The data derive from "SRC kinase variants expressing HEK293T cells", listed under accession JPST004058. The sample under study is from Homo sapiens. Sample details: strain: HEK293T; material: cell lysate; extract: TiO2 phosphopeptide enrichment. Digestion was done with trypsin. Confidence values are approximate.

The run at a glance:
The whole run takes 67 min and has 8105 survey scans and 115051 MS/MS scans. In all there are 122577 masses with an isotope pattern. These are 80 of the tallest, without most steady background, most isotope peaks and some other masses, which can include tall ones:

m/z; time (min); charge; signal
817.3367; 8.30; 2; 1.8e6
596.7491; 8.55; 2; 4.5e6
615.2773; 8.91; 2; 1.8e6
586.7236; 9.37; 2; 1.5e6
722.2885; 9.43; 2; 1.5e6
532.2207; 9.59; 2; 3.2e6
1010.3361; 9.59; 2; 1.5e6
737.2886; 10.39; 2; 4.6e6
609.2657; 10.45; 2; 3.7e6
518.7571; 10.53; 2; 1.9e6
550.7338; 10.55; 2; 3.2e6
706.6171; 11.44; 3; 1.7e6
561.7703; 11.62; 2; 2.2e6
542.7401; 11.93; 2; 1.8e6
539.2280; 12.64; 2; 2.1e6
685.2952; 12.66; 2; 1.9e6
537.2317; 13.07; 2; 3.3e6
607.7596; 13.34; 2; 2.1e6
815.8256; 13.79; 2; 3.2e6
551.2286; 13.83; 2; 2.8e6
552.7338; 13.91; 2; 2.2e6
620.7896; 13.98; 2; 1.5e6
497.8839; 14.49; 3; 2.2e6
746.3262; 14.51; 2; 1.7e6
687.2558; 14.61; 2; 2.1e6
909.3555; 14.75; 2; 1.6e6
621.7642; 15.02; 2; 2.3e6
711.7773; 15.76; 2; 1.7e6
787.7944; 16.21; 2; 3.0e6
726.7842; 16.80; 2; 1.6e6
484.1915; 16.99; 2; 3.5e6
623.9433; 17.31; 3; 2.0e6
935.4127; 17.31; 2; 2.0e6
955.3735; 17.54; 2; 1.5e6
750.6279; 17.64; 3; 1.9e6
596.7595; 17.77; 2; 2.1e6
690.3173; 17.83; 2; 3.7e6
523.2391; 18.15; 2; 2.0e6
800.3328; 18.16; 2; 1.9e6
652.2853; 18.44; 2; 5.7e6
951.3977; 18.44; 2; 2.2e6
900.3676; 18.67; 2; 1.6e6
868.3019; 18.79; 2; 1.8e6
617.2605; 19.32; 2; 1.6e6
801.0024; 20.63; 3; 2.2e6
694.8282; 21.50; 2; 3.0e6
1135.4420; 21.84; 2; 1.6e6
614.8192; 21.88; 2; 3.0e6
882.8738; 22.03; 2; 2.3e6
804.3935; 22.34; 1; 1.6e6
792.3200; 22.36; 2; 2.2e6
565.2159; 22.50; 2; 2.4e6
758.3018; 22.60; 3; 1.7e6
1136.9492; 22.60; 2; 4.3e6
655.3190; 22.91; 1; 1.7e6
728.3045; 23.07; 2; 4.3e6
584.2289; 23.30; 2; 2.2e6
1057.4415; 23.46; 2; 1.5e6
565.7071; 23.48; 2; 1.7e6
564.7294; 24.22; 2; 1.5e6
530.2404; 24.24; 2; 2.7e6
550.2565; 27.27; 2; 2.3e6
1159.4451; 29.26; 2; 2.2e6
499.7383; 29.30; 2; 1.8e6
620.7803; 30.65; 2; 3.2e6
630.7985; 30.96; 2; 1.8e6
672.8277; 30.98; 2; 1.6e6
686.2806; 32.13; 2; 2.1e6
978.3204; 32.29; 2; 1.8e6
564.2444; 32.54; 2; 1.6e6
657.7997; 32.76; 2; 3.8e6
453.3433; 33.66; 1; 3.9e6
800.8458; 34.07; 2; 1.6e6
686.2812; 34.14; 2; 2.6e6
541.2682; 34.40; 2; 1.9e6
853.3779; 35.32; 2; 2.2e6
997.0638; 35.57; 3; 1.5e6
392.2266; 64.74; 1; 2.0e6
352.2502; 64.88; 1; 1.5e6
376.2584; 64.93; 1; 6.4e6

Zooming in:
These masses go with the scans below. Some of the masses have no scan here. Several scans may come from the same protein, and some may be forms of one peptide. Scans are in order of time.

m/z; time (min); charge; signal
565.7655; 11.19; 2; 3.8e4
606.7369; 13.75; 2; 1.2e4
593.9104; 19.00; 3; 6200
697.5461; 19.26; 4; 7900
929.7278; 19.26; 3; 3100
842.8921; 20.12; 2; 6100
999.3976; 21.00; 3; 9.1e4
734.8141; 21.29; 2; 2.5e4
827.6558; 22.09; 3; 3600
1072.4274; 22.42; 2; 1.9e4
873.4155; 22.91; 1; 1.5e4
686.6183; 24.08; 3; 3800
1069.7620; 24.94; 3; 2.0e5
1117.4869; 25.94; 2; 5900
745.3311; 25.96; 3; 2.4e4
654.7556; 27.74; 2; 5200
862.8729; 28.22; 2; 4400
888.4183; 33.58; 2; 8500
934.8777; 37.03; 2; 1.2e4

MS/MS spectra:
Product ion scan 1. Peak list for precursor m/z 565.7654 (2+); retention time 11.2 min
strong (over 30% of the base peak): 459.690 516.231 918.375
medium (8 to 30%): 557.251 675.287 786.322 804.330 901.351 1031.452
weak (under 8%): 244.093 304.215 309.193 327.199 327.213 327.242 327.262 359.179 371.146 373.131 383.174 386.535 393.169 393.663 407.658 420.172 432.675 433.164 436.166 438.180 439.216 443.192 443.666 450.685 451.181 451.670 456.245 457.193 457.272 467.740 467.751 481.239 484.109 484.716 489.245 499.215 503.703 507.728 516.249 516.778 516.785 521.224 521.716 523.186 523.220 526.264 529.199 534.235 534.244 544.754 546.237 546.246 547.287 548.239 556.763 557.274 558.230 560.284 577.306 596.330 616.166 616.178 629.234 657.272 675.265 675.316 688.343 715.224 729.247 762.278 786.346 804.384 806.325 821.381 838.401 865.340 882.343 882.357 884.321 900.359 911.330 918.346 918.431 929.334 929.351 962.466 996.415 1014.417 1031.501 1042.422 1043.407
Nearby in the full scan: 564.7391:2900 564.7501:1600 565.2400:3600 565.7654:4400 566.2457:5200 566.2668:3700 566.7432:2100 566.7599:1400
Annotated peaks:
ion	m/z
y5	675.287
y6	804.330
y7	918.375
y7++	459.690
y8	1031.452
y8++	516.231
b3	327.199
b4	456.245
y5-H2O	657.272
y6-H2O	786.322
y6-H2O++	393.663
y7-H2O	900.359
y7-NH3	901.351
y7-H2O++	450.685
y7-NH3++	451.181
b3-H2O	309.193
b4-NH3	439.216
precursor-H3PO4++	516.778
precursor-H2O++	556.763
precursor-NH3++	557.251
int. NE	244.093
Interpretation: VINESGLY(+79.97)R (prob. 95%)

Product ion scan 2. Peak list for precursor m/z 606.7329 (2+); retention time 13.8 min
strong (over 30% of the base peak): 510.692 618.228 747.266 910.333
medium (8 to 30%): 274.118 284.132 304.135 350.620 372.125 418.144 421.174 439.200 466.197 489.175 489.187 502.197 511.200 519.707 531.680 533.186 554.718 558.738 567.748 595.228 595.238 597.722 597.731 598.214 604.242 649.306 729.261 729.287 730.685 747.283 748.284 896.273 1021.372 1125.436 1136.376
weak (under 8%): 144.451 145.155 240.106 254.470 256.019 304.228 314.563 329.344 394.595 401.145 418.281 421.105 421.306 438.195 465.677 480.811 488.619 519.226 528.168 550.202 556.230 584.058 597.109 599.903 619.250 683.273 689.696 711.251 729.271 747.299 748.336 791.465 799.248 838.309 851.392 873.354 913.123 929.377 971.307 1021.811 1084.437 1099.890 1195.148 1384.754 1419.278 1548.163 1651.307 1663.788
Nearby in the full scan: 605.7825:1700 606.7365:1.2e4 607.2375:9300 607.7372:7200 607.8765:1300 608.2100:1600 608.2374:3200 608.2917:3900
Annotated peaks:
ion	m/z
y2	418.144
y3	489.187
y4	618.228
y5	747.266
y6	910.333
y7++	519.707
y8	1125.436
b4	466.197
b5	595.238
y5-H2O	729.261
y7-NH3	1021.372
y7-H2O++	510.692
precursor-H2O++	597.731
precursor-NH3++	598.214
int. QYE	421.174
Interpretation: SSQYEEAY(+79.97)R (prob. 99%)

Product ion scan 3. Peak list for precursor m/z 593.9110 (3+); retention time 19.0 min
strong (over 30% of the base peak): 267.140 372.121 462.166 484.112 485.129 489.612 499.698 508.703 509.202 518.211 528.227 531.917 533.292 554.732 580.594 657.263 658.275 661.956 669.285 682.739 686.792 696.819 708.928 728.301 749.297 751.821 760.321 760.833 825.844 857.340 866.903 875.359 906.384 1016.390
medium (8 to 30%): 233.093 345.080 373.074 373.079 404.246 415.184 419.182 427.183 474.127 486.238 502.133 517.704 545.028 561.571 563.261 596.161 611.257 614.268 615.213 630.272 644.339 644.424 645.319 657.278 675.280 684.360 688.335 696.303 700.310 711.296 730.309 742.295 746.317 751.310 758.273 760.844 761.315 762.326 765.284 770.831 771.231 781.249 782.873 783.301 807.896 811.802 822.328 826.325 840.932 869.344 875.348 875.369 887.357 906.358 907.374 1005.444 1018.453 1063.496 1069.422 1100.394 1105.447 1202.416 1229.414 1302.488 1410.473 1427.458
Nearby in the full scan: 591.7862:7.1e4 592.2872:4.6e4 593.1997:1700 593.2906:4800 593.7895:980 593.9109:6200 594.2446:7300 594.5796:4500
Annotated peaks:
ion	m/z
y4	404.246
y5	533.292
y8++	517.704
y9	1105.447
y12++	760.321
y13++	825.844
b5	675.280
b6	746.317
b7	875.359
y6-NH3	645.319
y7-H2O	887.357
y8-H2O	1016.390
y8-H2O++	508.703
y8-NH3++	509.202
y11-H2O++	686.792
y12-H2O++	751.310
b3-H2O	372.121
b4-H2O	528.227
b5-H2O	657.263
b6-H2O	728.301
b7-H2O	857.340
b8-H2O	1100.394
b9-H2O	1229.414
b9-H2O++	615.213
a2	233.093
Interpretation: EMEREAEY(+79.97)EESVAK (prob. 99%)

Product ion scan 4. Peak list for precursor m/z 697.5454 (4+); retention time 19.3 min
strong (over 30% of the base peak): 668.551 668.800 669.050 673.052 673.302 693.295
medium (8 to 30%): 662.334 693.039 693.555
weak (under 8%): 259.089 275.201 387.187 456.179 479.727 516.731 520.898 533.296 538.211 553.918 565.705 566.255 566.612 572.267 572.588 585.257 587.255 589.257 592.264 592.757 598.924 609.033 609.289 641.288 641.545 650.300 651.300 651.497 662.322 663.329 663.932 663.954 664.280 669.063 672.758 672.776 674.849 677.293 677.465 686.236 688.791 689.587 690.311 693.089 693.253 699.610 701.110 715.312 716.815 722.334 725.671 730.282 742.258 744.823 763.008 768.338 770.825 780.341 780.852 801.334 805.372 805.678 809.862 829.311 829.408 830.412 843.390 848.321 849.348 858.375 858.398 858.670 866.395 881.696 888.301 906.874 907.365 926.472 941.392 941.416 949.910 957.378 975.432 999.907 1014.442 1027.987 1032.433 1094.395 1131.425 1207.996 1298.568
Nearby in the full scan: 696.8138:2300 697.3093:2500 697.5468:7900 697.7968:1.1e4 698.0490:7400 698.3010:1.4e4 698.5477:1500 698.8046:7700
Annotated peaks:
ion	m/z
y4	533.296
y5	662.334
y9++	565.705
y11++	672.758
y15++	906.874
b2	259.089
b3	387.187
b8	975.432
b12++	722.334
b15+++	572.267
b16++	941.392
y9-H3PO4	1032.433
y9-H3PO4++	516.731
y10-H3PO4++	566.255
y14-H2O++	849.348
b5-H2O	585.257
b7-H2O	829.311
b10-H2O++	592.264
b10-NH3++	592.757
b13-H2O++	770.825
b17-H3PO4++	949.910
b18-H3PO4++	1014.442
b21-H3PO4++	1207.996
precursor-H3PO4++++	673.052
precursor-H2O++++	693.039
precursor-NH3++++	693.295
precursor-H3PO4++++ isotope	673.302
Interpretation: EEKESEDKPEIEDVGS(+79.97)DEEEEKK (prob. 99%)

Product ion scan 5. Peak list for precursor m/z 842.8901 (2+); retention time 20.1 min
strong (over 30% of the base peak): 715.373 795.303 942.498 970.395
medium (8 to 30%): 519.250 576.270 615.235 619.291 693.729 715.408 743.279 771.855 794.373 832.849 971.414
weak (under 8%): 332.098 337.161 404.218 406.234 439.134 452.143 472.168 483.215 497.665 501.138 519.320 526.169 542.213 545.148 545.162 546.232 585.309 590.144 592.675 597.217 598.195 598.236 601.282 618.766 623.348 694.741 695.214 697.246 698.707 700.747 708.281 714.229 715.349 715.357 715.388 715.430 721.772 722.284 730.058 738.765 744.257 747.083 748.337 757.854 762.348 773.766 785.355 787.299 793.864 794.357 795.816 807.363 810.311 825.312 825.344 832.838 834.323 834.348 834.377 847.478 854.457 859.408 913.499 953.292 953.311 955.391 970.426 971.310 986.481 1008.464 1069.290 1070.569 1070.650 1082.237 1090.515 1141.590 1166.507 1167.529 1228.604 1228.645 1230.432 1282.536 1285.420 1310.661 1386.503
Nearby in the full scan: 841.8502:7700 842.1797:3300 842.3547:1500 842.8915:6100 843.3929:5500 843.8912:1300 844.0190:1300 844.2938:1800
Annotated peaks:
ion	m/z
y4	404.218
y5	519.250
y7	715.373
y9	942.498
y10	1070.569
y11	1141.590
y12	1228.645
y14++	771.855
y15++	807.363
b7	743.279
b9	970.395
b11	1166.507
y6-NH3	601.282
b4-H2O	439.134
b5-H2O	526.169
b6-H2O	597.217
b8-NH3	825.312
precursor-NH3++	834.377
Interpretation: AAAY(+79.97)SAQVQPVDGATR (prob. 98%)

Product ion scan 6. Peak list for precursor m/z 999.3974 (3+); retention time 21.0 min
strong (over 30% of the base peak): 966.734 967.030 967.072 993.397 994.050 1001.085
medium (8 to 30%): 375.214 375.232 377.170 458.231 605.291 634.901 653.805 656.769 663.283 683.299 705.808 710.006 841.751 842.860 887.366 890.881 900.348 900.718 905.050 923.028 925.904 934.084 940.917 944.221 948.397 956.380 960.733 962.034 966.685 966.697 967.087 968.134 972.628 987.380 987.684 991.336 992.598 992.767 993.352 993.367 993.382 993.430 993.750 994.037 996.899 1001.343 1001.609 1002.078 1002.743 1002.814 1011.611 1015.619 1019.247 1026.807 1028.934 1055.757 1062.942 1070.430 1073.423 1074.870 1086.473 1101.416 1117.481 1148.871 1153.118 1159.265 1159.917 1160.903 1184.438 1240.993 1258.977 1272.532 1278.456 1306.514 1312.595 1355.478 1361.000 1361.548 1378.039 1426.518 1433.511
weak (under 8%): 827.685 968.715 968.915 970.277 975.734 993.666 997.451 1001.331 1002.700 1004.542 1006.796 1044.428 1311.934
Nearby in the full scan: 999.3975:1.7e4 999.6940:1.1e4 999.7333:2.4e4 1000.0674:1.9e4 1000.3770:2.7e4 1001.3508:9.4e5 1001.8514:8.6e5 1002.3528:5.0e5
Annotated peaks:
ion	m/z
y5	663.283
y20++	1240.993
y23+++	956.380
b9	1184.438
b10++	656.769
b14++	890.881
b15++	948.397
b22++	1361.000
b9-H3PO4	1086.473
precursor-H3PO4+++	966.734
precursor-H2O+++	993.397
precursor-H3PO4+++ isotope	967.072
Interpretation: EKEEKES(+79.97)EDKPEIEDVGS(+79.97)DEEEEK (prob. 90%)

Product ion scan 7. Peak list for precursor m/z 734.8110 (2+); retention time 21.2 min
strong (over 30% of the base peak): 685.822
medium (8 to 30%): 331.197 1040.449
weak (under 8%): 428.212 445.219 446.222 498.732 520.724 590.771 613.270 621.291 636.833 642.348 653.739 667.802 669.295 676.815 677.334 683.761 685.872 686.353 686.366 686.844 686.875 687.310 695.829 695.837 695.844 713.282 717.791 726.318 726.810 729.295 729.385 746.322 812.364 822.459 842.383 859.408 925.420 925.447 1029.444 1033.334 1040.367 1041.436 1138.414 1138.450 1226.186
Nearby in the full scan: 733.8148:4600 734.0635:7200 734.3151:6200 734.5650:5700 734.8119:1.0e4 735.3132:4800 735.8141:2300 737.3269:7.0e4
Annotated peaks:
ion	m/z
y3	331.197
y4	446.222
b5	729.295
b6	842.383
b8	1138.414
y4-H2O	428.212
y6-H3PO4	642.348
y7-H3PO4	729.385
b7-H3PO4	925.420
b8-H3PO4	1040.449
b8-H3PO4++	520.724
precursor-H3PO4++	685.822
Interpretation: IRY(+79.97)ESLT(+79.97)DPSK (prob. 98%)

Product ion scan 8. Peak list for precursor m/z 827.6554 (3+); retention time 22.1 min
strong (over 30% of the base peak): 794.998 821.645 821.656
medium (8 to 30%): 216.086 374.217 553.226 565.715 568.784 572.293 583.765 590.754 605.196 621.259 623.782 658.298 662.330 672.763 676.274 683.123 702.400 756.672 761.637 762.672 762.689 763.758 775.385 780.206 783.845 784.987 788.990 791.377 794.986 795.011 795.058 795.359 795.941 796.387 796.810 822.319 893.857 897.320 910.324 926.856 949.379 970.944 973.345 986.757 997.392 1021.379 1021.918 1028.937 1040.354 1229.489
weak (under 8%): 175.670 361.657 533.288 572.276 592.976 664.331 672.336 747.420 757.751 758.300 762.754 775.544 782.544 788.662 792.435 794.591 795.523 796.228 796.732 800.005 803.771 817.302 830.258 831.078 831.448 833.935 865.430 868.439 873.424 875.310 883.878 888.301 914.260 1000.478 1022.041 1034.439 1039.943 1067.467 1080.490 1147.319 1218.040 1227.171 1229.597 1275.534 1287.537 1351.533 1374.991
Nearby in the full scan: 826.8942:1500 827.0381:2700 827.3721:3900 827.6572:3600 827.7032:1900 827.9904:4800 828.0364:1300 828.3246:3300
Compared with scan 4, this peptide measures about 306.21 Da lighter. Recurring here: scan 4's y4, y5, y9++ and y11++.
Annotated peaks:
ion	m/z
y4	533.288
y5	662.330
y6	791.377
y9++	565.715
y10	1229.489
y11++	672.763
b11	1351.533
b11++	676.274
b15++	910.324
y11-H3PO4++	623.782
b14-H3PO4++	796.810
precursor-H3PO4+++	794.998
precursor-H2O+++	821.656
Interpretation: ES(+79.97)EDKPEIEDVGS(+79.97)DEEEEKK (prob. 90%)

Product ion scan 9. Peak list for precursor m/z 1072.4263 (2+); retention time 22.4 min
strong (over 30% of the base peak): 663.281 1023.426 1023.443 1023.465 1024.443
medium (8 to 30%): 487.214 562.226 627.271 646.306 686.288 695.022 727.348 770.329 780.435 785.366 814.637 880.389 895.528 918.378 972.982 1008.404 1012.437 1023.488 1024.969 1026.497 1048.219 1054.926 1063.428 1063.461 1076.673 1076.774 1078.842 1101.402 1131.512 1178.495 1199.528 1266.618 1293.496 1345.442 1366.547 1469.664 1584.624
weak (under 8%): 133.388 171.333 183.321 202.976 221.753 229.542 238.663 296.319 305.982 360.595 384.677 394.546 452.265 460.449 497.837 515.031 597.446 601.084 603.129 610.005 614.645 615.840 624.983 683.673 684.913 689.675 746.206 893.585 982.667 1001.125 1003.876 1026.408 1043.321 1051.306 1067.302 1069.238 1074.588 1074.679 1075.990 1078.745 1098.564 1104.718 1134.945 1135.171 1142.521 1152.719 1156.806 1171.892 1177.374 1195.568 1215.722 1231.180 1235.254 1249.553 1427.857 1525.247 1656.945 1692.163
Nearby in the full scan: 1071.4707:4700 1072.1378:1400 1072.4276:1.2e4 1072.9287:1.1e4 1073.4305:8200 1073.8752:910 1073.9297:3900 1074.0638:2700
Annotated peaks: none
Interpretation: no reliable match

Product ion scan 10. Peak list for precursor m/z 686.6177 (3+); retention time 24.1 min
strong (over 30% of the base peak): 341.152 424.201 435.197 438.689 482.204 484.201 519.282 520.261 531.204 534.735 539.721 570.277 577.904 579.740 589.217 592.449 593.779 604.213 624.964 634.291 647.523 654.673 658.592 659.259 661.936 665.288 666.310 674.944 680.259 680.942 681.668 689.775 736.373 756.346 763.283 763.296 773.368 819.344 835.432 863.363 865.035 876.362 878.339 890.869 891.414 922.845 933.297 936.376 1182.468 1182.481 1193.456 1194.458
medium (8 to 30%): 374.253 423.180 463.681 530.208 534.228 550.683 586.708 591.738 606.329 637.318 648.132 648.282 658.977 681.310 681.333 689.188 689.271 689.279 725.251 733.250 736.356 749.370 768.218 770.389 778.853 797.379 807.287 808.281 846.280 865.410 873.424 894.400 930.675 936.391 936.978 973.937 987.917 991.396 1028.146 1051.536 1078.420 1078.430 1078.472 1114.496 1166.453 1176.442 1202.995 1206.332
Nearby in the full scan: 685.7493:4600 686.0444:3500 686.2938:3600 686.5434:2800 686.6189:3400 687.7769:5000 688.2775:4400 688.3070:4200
Annotated peaks:
ion	m/z
y4	520.261
y5	763.283
y6	876.362
y6++	438.689
y7	991.396
y8	1078.430
y8++	539.721
y9	1193.456
y11++	689.271
y15++	936.391
b5	681.310
b5++	341.152
b7	865.410
b9++	534.228
b10	1182.481
b10++	591.738
b11++	648.282
y8-NH3++	531.204
y9-NH3	1176.442
y11-H2O++	680.259
b7-H2O++	424.201
b8-NH3++	482.204
precursor-NH3+++	680.942
y9 isotope	1194.458
Interpretation: WTHQQPSDSDLY(+79.97)QMNK (prob. 99%)

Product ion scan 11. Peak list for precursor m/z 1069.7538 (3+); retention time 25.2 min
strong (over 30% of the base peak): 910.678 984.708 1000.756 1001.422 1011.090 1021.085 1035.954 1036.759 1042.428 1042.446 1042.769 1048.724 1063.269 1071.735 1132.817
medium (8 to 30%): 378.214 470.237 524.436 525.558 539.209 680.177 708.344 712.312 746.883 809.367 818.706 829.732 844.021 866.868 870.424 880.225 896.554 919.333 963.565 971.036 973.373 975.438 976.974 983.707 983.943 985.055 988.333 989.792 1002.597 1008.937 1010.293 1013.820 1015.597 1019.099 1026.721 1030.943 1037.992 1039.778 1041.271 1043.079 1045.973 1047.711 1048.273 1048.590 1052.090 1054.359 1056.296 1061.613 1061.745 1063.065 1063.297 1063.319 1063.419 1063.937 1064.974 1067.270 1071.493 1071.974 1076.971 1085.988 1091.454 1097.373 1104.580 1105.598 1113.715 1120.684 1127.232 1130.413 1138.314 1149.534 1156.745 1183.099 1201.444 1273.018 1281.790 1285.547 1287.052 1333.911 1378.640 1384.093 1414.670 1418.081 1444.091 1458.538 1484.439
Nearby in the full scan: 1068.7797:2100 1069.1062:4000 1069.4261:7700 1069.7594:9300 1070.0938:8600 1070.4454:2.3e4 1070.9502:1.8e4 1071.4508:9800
Annotated peaks: none
Interpretation: not identified

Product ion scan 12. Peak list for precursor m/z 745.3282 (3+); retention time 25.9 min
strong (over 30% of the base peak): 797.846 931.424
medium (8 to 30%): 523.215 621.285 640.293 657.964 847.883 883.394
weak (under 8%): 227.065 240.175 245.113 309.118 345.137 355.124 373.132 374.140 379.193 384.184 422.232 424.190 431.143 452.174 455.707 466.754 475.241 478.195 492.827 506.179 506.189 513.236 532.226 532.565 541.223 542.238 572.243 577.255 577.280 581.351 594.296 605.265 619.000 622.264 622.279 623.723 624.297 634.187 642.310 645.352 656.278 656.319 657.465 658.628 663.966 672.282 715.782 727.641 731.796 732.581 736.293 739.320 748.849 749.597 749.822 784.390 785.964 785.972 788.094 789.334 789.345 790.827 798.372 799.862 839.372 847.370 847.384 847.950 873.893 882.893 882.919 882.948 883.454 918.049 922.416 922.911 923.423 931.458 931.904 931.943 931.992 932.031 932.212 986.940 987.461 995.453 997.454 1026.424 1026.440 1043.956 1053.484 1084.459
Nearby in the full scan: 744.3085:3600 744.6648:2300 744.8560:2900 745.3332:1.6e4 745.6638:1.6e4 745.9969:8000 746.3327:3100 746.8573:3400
Annotated peaks:
ion	m/z
y7++	455.707
y11++	656.278
y14++	797.846
y15++	847.384
y16++	882.893
y17++	931.424
y17+++	621.285
y18++	995.453
y18+++	663.966
b3	373.132
b5	541.223
b6	640.293
b9	923.423
y14-NH3++	789.334
y16-H2O++	873.893
y17-H2O++	922.416
y17-NH3++	922.911
y18-NH3++	986.940
y19-H2O++	1043.956
b2-H2O	227.065
b3-H2O	355.124
b4-H2O	452.174
b5-H2O	523.215
b6-H2O	622.279
a3	345.137
precursor-H2O+++	739.320
Interpretation: EDQPAVPGETQGDSY(+79.97)FTGKK (prob. 85%)

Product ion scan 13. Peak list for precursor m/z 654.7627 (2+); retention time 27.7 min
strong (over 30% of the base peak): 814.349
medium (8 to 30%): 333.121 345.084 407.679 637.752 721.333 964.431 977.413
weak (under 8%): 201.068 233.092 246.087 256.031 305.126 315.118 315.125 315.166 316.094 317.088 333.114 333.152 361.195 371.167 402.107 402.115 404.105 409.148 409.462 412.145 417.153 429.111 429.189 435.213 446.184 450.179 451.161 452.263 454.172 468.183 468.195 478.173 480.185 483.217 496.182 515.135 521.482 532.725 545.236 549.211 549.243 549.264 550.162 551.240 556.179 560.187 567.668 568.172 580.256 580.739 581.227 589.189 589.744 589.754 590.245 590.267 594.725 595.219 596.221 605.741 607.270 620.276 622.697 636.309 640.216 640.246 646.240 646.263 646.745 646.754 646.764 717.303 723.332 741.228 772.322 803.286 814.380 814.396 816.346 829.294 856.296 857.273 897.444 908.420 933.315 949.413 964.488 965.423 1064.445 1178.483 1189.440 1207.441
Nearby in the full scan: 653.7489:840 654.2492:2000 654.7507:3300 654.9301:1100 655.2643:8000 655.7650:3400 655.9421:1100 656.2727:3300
Annotated peaks:
ion	m/z
y4	549.243
y5	620.276
y6	721.333
y8	964.431
y9	1207.441
b2	345.084
b3	402.107
y9-H2O	1189.440
y9-H2O++	595.219
b7-H2O	856.296
b7-NH3	857.273
a2	317.088
precursor-NH3++	646.240
Interpretation: TY(+79.97)GWTANMER (prob. 98%)

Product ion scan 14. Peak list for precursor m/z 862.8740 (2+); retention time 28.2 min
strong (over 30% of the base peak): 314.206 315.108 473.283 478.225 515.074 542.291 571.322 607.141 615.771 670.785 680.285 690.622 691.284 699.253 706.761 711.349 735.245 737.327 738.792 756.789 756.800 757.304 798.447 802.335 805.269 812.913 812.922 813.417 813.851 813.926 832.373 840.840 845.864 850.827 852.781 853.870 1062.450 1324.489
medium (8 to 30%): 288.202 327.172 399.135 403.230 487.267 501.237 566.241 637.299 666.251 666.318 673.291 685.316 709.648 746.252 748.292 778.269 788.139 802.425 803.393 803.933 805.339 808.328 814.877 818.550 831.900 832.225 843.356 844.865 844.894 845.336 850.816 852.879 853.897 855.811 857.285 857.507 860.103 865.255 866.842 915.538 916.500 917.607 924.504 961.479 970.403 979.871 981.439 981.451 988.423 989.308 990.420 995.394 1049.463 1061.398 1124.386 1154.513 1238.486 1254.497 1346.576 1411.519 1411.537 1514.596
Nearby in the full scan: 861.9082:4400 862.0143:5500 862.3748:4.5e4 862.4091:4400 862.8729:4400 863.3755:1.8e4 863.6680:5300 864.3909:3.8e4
Annotated peaks:
ion	m/z
y6	737.327
y10	1324.489
y11	1411.537
y12++	756.800
b3	314.206
b7	802.335
b8	988.423
y12-NH3++	748.292
b8-H2O	970.403
precursor-H2O++	853.870
y12++ isotope	757.304
Interpretation: IVTSTY(+79.97)GWTANM(+15.99)ER (prob. 35%)

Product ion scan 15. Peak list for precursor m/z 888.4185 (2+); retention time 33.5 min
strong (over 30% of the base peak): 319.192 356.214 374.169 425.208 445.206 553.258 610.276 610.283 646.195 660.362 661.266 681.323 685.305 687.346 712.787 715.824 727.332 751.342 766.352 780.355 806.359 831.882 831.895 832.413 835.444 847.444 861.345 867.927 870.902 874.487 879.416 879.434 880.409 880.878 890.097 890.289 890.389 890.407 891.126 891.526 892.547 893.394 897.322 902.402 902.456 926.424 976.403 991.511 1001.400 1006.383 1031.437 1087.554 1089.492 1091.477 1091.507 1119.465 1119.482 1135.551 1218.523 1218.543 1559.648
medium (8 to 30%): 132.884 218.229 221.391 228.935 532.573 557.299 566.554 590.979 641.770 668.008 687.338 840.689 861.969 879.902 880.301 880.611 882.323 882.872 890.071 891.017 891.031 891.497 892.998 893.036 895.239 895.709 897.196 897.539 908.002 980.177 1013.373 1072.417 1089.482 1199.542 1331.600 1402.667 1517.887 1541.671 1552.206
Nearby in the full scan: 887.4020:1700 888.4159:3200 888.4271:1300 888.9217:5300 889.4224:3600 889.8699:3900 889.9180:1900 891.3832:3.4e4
Annotated peaks:
ion	m/z
y3	319.192
y7	976.403
y8	1089.492
y9	1218.543
y10	1331.600
y11	1402.667
y12++	766.352
y13++	831.882
b3	374.169
b4	445.206
b6	687.338
b9	1199.542
b12-NH3	1541.671
b13-H2O++	806.359
precursor-H2O++	879.416
precursor-NH3++	879.902
Interpretation: IMEAIELY(+79.97)REETAK (prob. 99%)

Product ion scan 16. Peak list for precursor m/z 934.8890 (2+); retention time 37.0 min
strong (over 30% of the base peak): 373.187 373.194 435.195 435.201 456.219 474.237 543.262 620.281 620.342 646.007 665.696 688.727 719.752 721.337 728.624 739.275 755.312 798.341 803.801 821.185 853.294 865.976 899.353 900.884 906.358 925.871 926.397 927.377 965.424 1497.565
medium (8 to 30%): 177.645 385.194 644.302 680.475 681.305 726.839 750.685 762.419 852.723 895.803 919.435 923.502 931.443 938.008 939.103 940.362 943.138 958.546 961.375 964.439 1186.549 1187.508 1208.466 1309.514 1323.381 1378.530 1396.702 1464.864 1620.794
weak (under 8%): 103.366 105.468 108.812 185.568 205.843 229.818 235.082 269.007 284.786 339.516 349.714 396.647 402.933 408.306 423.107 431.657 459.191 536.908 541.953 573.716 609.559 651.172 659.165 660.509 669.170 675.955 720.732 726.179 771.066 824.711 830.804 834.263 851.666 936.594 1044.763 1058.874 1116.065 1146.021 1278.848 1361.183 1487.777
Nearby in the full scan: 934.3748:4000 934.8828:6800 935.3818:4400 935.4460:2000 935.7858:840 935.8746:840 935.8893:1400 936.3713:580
Against scan 13, this peptide measures about 560.25 Da heavier. Recurring here: scan 13's y5, y6 and y8.
Annotated peaks:
ion	m/z
y3	435.201
y5	620.281
y6	721.337
y8	964.439
y13++	798.341
b3	373.187
b4	474.237
y11-NH3	1378.530
b4-H2O	456.219
b5-H3PO4	543.262
b6-H3PO4	644.302
precursor-H2O++	925.871
Interpretation: C(+57.02)IVTS(+79.97)TYGWTANMER (prob. 50%); else C(+57.02)IVTSTY(+79.97)GWTANMER (prob. 30%); else C(+57.02)IVTST(+79.97)YGWTANMER (prob. 15%)
The peaks do not settle the modification site.

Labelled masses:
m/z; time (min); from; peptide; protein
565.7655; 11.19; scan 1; VINESGLY(+79.97)R; WDR3
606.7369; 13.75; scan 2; SSQYEEAY(+79.97)R; FLCN
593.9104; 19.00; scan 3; EMEREAEY(+79.97)EESVAK; WDR3
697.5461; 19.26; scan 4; EEKESEDKPEIEDVGS(+79.97)DEEEEKK; HSP90AA1
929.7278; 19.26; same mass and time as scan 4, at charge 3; EEKESEDKPEIEDVGS(+79.97)DEEEEKK; HSP90AA1
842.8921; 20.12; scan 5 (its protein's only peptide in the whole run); AAAY(+79.97)SAQVQPVDGATR; C8orf33 (rests on one peptide)
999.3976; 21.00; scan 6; EKEEKES(+79.97)EDKPEIEDVGS(+79.97)DEEEEK; HSP90AA1
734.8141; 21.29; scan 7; IRY(+79.97)ESLT(+79.97)DPSK; HSP90AA1 (or a close relative)
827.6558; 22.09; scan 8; ES(+79.97)EDKPEIEDVGS(+79.97)DEEEEKK; HSP90AA1
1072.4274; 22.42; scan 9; unknown; -
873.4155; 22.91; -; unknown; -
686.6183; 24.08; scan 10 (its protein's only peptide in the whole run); WTHQQPSDSDLY(+79.97)QMNK; RBM11 (rests on one peptide)
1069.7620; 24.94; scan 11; unknown; -
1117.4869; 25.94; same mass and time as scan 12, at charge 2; EDQPAVPGETQGDSY(+79.97)FTGKK; WDR3
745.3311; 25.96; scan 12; EDQPAVPGETQGDSY(+79.97)FTGKK; WDR3
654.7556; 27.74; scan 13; TY(+79.97)GWTANMER; HSP90AA1 (or a close relative)
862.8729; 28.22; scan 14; IVTSTY(+79.97)GWTANM(+15.99)ER (only a guess); HSP90AA1 (or a close relative), if the peptide is right
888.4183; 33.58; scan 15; IMEAIELY(+79.97)REETAK; WDR3
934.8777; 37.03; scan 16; C(+57.02)IVTS(+79.97)TYGWTANMER (site uncertain); HSP90AA1 (or a close relative)

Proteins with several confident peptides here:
- Scans 1, 3, 12 and 15: 4 peptides of WD repeat-containing protein 3 (WDR3, Q9UNX4). These scans cover residues 136-144, 716-749 and 760-773 of its 943 residues.
- Scans 4, 6, 7, 8, 13 and 16: 6 peptides of Heat shock protein HSP 90-alpha (HSP90AA1, P07900). These scans cover residues 59-69, 246-270 and 598-612 of its 732 residues. 3 of the peptides could also come from a close relative. Scan 14 may belong here too.